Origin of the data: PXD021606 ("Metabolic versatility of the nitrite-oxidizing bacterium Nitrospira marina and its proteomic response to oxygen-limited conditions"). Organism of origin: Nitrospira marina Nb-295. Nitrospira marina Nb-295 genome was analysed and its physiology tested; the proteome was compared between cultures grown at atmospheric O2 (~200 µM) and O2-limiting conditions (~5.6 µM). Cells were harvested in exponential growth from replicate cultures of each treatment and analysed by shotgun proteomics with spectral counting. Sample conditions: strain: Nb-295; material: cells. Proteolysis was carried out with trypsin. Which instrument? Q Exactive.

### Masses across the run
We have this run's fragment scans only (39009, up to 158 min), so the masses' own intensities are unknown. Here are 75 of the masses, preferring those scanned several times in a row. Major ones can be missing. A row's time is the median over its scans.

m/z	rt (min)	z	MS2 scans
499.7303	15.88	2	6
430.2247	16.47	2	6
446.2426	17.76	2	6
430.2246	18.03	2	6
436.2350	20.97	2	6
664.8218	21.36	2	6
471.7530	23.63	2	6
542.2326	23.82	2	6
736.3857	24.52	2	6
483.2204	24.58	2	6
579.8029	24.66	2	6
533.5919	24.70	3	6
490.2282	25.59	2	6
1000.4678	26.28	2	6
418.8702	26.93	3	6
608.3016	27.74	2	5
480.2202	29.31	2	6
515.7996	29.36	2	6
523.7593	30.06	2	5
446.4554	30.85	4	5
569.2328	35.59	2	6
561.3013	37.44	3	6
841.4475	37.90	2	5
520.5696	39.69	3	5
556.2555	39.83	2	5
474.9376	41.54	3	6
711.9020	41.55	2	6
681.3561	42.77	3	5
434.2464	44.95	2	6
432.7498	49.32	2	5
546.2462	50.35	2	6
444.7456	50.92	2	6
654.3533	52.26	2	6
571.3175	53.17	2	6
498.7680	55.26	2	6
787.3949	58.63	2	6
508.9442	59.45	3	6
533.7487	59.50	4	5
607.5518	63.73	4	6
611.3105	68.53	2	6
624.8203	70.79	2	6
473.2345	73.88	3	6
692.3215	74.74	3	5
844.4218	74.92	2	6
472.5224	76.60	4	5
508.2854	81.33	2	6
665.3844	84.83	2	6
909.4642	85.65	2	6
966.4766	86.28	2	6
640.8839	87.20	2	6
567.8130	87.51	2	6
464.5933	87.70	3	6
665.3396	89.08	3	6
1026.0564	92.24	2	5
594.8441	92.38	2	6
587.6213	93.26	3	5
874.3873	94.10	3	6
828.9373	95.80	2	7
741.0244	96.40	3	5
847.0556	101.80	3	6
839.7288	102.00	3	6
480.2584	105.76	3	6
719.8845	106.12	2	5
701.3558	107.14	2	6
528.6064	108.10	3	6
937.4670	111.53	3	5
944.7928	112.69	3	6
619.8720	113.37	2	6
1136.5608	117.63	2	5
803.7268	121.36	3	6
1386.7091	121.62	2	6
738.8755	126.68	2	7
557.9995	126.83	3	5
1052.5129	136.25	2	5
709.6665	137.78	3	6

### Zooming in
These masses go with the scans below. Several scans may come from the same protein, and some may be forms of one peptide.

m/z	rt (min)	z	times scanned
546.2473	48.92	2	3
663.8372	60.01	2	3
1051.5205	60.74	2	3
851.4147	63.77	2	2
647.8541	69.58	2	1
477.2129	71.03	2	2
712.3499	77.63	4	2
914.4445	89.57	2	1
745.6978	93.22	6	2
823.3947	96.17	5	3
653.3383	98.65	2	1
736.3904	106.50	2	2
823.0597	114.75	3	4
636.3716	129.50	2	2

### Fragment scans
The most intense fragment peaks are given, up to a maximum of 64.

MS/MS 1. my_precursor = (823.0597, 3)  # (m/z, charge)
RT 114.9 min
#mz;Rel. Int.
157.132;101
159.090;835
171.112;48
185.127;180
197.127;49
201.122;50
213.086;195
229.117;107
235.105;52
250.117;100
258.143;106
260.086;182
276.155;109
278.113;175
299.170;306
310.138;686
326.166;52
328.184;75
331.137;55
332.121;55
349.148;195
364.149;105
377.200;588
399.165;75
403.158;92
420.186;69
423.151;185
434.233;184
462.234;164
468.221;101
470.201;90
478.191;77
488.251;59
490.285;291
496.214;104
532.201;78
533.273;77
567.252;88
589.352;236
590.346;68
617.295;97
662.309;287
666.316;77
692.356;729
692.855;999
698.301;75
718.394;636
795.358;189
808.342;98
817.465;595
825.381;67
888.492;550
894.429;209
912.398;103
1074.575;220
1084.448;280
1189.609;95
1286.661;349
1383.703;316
Peptide call: LANYAEYSGDPPDWAVEVLTEK
Probability correct: 99%
Runners-up: n/a
Source protein: ATP-citrate lyase, beta subunit (aclB, A0A0K2G827, Nitrospira moscoviensis)
Peaks accounted for: 276.155 -> y2, 377.200 -> y3, 490.285 -> y4, 589.352 -> y5, 718.394 -> y6, 817.465 -> y7, 888.492 -> y8, 1074.575 -> y9, 1189.609 -> y10, 1286.661 -> y11, 1383.703 -> y12, 692.356 -> y12^2, 185.127 -> b2, 299.170 -> b3, 462.234 -> b4, 533.273 -> b5, 662.309 -> b6, 825.381 -> b7, 912.398 -> b8, 1084.448 -> b10, 258.143 -> y2-H2O, 894.429 -> y16-H2O^2, 808.342 -> b7-NH3, 157.132 -> a2, 171.112 -> int AV, 201.122 -> int VE-CO, 213.086 -> int DP, 229.117 -> int VE, 235.105 -> int YA, 250.117 -> int NY-CO, 260.086 -> int SGD, 278.113 -> int NY, 310.138 -> int DPP, 328.184 -> int VEV, 349.148 -> int ANY, 364.149 -> int YAE, 399.165 -> int PDW, 420.186 -> int ANYA, 423.151 -> int YSGD, 470.201 -> int PDWA, 478.191 -> int NYAE, 496.214 -> int PPDW, 567.252 -> int PPDWA, 666.316 -> int PPDWAV, 159.090 -> immonium W, 692.855 -> y12^2 M+1

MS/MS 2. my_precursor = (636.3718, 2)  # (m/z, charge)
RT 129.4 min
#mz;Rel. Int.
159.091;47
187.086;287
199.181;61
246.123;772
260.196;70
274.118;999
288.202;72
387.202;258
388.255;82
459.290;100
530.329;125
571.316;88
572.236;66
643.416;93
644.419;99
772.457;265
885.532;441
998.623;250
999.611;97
Peptide call: none found

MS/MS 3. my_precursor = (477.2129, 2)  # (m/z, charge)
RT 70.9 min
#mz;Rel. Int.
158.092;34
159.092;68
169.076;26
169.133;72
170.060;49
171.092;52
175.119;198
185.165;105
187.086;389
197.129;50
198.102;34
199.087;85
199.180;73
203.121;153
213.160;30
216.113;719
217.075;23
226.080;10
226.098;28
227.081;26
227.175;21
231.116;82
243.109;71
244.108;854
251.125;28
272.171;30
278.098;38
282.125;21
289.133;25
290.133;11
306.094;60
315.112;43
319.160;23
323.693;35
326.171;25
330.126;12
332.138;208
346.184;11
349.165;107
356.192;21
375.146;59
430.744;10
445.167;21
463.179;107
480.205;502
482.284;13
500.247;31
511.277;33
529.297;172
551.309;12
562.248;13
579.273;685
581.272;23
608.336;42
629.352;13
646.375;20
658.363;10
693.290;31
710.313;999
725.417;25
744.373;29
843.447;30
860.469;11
Peptide call: GWMVMC(pam)R
Probability correct: 90%
Runners-up: n/a
Source protein: Nitrate oxidoreductase subunit alpha (NSPZN2_180002, A0ABM8RCL4, Nitrospira defluvii)
Peaks accounted for: 175.119 -> y1, 349.165 -> y2, 480.205 -> y3, 579.273 -> y4, 710.313 -> y5, 244.108 -> b2, 375.146 -> b3, 158.092 -> y1-NH3, 332.138 -> y2-NH3, 463.179 -> y3-NH3, 562.248 -> y4-NH3, 693.290 -> y5-NH3, 226.098 -> b2-H2O, 216.113 -> a2, 203.121 -> int MV-CO, 231.116 -> int MV, 278.098 -> int MC(pam)-CO, 306.094 -> int MC(pam), 159.092 -> immonium W

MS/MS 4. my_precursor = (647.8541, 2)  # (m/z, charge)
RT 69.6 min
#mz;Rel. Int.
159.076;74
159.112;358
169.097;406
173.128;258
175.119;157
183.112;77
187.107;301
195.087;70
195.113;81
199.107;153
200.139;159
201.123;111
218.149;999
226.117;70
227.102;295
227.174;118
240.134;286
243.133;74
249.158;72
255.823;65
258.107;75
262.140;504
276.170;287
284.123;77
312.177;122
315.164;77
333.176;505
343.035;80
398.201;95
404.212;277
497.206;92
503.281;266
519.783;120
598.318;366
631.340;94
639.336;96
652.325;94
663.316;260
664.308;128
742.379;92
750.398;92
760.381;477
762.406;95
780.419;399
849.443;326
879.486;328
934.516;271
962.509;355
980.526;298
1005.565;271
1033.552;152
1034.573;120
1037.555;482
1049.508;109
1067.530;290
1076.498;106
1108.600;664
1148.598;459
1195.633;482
Peptide call: no confident match

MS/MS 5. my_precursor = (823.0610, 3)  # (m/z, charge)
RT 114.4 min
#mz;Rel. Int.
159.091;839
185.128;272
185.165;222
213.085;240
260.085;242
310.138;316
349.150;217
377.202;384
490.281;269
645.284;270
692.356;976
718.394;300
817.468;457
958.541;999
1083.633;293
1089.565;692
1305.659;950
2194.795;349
Same precursor as scan 1. Shared peaks include scan 1's b2, y3, y4, y6, y7 and y12^2.
Peptide call: LANYAEYSGDPPDWAVEVLTEK
Probability correct: 90%
Runners-up: n/a
Source protein: ATP-citrate lyase, beta subunit (aclB, A0A0K2G827, Nitrospira moscoviensis)
Peaks accounted for: 377.202 -> y3, 490.281 -> y4, 718.394 -> y6, 817.468 -> y7, 692.356 -> y12^2, 185.128 -> b2, 645.284 -> b6-NH3, 213.085 -> int DP, 260.085 -> int SGD, 310.138 -> int DPP, 349.150 -> int ANY, 159.091 -> immonium W

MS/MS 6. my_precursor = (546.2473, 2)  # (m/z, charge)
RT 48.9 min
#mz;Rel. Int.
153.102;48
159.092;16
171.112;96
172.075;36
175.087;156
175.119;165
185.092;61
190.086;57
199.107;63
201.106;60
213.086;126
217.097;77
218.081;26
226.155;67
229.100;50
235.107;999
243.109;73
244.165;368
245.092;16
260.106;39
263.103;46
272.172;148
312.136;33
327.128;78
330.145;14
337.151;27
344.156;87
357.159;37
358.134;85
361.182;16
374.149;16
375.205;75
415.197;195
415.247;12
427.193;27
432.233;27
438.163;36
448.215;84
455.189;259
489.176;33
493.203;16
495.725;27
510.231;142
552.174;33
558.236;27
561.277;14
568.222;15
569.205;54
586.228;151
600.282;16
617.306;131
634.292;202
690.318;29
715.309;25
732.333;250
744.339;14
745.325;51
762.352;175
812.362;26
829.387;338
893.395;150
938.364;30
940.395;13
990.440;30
Peptide call: TPMQWSADR
Probability correct: 90%
Runners-up: n/a
Source protein: maltose alpha-D-glucosyltransferase (treS, A0A0K2GH45, Nitrospira moscoviensis)
Peaks accounted for: 175.119 -> y1, 361.182 -> y3, 448.215 -> y4, 634.292 -> y5, 762.352 -> y6, 893.395 -> y7, 990.440 -> y8, 495.725 -> y8^2, 199.107 -> b2, 330.145 -> b3, 344.156 -> y3-NH3, 744.339 -> y6-H2O, 745.325 -> y6-NH3, 312.136 -> b3-H2O, 171.112 -> a2, 357.159 -> int PMQ, 159.092 -> immonium W

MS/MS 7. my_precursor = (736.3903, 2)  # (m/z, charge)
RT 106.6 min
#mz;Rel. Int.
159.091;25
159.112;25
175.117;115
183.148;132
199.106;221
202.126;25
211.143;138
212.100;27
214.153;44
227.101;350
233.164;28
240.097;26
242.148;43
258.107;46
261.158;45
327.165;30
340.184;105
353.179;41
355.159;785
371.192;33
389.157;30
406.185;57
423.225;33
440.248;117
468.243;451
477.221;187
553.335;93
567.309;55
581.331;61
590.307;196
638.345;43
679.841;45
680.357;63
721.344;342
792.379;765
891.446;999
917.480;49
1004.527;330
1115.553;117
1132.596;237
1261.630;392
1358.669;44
Peptide call: unknown

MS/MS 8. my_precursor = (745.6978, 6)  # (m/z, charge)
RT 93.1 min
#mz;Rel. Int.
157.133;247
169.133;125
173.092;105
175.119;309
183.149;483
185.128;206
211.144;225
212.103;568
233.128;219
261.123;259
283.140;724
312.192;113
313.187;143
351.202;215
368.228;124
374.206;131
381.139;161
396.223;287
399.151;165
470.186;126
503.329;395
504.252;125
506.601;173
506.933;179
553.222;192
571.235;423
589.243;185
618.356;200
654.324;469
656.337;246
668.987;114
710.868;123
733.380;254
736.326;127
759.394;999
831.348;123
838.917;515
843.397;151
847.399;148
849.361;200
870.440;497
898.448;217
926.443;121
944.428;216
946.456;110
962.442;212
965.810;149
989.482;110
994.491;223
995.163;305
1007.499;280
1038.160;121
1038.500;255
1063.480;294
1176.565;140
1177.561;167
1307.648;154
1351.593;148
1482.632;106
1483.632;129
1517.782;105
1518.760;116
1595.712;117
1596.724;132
Peptide call: GPEC(cam)TPYLPNAIM(ox)TTNPYVRPDDYGIPITAQHHDDKTVR
Probability correct: 85%
Runners-up: n/a
Source protein: Nitrate oxidoreductase subunit alpha (NSPZN2_180002, A0ABM8RCL4, Nitrospira defluvii)
Peaks accounted for: 175.119 -> y1, 503.329 -> y4, 618.356 -> y5, 733.380 -> y6, 870.440 -> y7, 1007.499 -> y8, 504.252 -> y8^2, 1307.648 -> y11, 654.324 -> y11^2, 710.868 -> y12^2, 1517.782 -> y13, 759.394 -> y13^2, 506.601 -> y13^3, 898.448 -> y23^3, 989.482 -> y8-H2O, 283.140 -> int PNA, 312.192 -> int PIT, 374.206 -> int PYL, 396.223 -> int LPNA, 656.337 -> int PYLPNA, 506.933 -> y13^3 M+1

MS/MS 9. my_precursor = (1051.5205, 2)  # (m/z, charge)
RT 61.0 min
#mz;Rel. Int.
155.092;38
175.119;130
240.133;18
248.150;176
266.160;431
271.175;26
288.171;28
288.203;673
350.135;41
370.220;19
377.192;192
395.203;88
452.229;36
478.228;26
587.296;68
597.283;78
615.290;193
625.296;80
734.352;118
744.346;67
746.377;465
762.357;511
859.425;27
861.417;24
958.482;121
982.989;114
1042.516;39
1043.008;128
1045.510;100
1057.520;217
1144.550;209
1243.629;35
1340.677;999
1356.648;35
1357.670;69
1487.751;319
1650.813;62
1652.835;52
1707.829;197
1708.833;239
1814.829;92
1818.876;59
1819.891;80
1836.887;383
Peptide call: HKEGYFPVAPTDTQQDIR
Probability correct: 98%
Runners-up: n/a
Source protein: Glutamine synthetase (glnA, A0A0K2G9R8, Nitrospira moscoviensis)
Peaks accounted for: 175.119 -> y1, 288.203 -> y2, 1144.550 -> y10, 1243.629 -> y11, 1340.677 -> y12, 1487.751 -> y13, 1650.813 -> y14, 1707.829 -> y15, 1836.887 -> y16, 982.989 -> y17^2, 266.160 -> b2, 395.203 -> b3, 452.229 -> b4, 615.290 -> b5, 762.357 -> b6, 958.482 -> b8, 1814.829 -> b16, 271.175 -> y2-NH3, 1818.876 -> y16-H2O, 248.150 -> b2-H2O, 377.192 -> b3-H2O, 597.283 -> b5-H2O, 744.346 -> b6-H2O, 587.296 -> a5, 1042.516 -> parent-H2O^2, 1043.008 -> parent-NH3^2, 350.135 -> int EGY, 478.228 -> int KEGY, 1708.833 -> y15 M+1, 1819.891 -> y16-H2O M+1

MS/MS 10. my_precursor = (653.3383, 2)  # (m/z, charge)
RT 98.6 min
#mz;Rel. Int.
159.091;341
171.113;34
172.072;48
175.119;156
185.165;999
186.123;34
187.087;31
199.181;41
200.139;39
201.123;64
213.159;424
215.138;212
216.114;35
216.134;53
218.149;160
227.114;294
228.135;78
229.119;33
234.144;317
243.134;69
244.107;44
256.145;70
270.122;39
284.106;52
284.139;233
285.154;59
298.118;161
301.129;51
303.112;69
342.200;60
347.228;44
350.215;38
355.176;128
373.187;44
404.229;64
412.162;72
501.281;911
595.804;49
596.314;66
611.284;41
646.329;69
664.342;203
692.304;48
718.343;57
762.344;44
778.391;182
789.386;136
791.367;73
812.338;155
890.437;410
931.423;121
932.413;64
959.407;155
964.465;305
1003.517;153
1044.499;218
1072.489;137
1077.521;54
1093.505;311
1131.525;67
Peptide call: VLEWNYPWAK
Probability correct: 98%
Runners-up: n/a
Source protein: Acetate--CoA ligase (acsA, A0A0K2GF43, Nitrospira moscoviensis)
Peaks accounted for: 218.149 -> y2, 404.229 -> y3, 501.281 -> y4, 664.342 -> y5, 778.391 -> y6, 964.465 -> y7, 1093.505 -> y8, 213.159 -> b2, 342.200 -> b3, 200.139 -> y2-H2O, 201.123 -> y2-NH3, 185.165 -> a2, 215.138 -> int LE-CO, 243.134 -> int LE, 256.145 -> int PW-CO, 284.139 -> int PW, 301.129 -> int WN, 355.176 -> int PWA, 159.091 -> immonium W

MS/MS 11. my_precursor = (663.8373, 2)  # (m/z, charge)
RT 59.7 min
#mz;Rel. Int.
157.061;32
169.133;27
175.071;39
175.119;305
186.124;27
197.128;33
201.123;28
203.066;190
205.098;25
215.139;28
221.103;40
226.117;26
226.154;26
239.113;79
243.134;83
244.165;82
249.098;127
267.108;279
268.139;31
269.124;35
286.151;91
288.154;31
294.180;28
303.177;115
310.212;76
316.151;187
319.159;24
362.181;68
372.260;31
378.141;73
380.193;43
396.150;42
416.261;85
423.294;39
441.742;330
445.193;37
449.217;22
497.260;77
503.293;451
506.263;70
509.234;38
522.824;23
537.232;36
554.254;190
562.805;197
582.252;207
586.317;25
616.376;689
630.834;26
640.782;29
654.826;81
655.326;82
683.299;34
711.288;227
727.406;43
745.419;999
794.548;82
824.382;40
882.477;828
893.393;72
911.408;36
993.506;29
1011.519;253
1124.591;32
Peptide call: no confident match

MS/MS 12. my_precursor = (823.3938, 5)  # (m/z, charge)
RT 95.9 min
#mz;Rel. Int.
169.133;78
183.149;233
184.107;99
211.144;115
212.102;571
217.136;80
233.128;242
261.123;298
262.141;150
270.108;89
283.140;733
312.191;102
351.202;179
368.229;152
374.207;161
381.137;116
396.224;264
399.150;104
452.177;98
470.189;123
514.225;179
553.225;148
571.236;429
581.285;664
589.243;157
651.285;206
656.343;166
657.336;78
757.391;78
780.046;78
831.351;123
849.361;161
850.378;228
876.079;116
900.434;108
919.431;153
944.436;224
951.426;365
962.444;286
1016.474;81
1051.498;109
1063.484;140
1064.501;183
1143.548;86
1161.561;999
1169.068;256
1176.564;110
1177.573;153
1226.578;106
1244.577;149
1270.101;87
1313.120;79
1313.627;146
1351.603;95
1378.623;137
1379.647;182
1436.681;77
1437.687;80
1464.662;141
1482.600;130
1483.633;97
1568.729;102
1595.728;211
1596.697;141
Against scan 8, this peptide measures about 356.21 Da lighter. Shifted by that mass: scan 8's y5 to 262.141 (y2 here), y7 to 514.225 (y4 here), y8 to 651.285 (y5 here), y11 to 951.426 (y8 here), y13 to 1161.561 (y10 here).
Peptide call: GPEC(cam)TPYLPNAIM(ox)TTNPYVRPDDYGIPITAQHHDDK
Probability correct: 85%
Runners-up: n/a
Source protein: Nitrate oxidoreductase subunit alpha (NSPZN2_180002, A0ABM8RCL4, Nitrospira defluvii)
Peaks accounted for: 262.141 -> y2, 514.225 -> y4, 651.285 -> y5, 850.378 -> y7, 951.426 -> y8, 1064.501 -> y9, 1161.561 -> y10, 581.285 -> y10^2, 1169.068 -> y20^2, 1313.627 -> b12, 1143.548 -> y10-H2O, 657.336 -> y12-H2O^2, 283.140 -> int PNA, 312.191 -> int PIT, 374.207 -> int PYL, 396.224 -> int LPNA, 656.343 -> int PYLPNA

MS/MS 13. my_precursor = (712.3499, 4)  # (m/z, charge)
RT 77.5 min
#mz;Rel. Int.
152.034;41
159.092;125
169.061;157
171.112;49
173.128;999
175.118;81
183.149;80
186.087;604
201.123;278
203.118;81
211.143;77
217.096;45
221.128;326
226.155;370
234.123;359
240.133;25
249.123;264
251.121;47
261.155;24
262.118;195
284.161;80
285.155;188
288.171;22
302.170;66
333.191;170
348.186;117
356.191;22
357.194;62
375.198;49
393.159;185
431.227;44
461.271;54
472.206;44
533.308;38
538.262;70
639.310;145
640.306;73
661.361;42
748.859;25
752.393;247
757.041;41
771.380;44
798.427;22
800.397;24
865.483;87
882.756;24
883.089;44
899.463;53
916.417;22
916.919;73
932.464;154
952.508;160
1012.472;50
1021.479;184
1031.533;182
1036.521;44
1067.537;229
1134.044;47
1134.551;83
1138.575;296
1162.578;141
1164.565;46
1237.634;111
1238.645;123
Peptide call: not identified

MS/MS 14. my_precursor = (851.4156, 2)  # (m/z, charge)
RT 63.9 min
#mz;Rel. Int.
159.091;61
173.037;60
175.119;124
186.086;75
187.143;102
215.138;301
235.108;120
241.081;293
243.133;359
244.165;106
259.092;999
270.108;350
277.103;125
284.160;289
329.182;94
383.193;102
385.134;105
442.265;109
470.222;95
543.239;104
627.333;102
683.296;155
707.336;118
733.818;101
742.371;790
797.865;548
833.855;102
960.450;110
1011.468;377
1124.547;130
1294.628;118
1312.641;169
Peptide call: AKELGQDPGDISTIEE
Probability correct: 90%
Runners-up: n/a
Source protein: Acetate--CoA ligase (acsA, A0A0K2GF43, Nitrospira moscoviensis)
Peaks accounted for: 277.103 -> y2, 960.450 -> y9, 329.182 -> b3, 442.265 -> b4, 742.371 -> b7, 1011.468 -> b10, 1124.547 -> b11, 1312.641 -> b13, 259.092 -> y2-H2O, 1294.628 -> b13-H2O, 186.086 -> int GQ, 187.143 -> int TI-CO, 215.138 -> int TI, 243.133 -> int EL, 270.108 -> int DPG, 383.193 -> int PGDI, 385.134 -> int DPGD, 470.222 -> int PGDIS

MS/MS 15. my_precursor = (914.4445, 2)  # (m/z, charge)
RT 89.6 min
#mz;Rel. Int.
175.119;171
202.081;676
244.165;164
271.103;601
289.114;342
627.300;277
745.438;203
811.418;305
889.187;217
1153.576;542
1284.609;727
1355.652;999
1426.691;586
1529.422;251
Peptide call: SNSLAAMENVALWHER
Probability correct: 99%
Runners-up: n/a
Source protein: Adenylosuccinate lyase (purB, A0A0K2G9V1, Nitrospira moscoviensis)
Peaks accounted for: 175.119 -> y1, 627.300 -> y4, 811.418 -> y6, 1153.576 -> y9, 1284.609 -> y10, 1355.652 -> y11, 1426.691 -> y12, 202.081 -> b2, 289.114 -> b3, 271.103 -> b3-H2O

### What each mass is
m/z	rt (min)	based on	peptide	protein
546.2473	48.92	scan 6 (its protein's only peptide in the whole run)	TPMQWSADR	treS (rests on one peptide)
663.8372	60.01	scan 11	unknown	-
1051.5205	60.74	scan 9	HKEGYFPVAPTDTQQDIR	glnA
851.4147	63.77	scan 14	AKELGQDPGDISTIEE	acsA
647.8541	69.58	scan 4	unknown	-
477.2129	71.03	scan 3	GWMVMC(pam)R	Nitrate oxidoreductase subunit alpha (A0ABM8RCL4)
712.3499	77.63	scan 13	unknown	-
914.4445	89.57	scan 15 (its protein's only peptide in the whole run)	SNSLAAMENVALWHER	purB (rests on one peptide)
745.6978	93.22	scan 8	GPEC(cam)TPYLPNAIM(ox)TTNPYVRPDDYGIPITAQHHDDKTVR	Nitrate oxidoreductase subunit alpha (A0ABM8RCL4)
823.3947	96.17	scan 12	GPEC(cam)TPYLPNAIM(ox)TTNPYVRPDDYGIPITAQHHDDK	Nitrate oxidoreductase subunit alpha (A0ABM8RCL4)
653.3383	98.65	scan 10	VLEWNYPWAK	acsA
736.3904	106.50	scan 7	unknown	-
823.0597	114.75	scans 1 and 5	LANYAEYSGDPPDWAVEVLTEK	aclB
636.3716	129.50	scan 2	unknown	-

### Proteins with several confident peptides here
- Scans 3, 8 and 12: 3 peptides of Nitrate oxidoreductase subunit alpha (NSPZN2_180002, A0ABM8RCL4, Nitrospira defluvii). These scans cover residues 795-801 and 847-885 of its 1146 residues.
- Scans 10 and 14: 2 peptides of Acetate--CoA ligase (acsA, A0A0K2GF43, Nitrospira moscoviensis). These scans cover residues 61-70 and 614-629 of its 629 residues.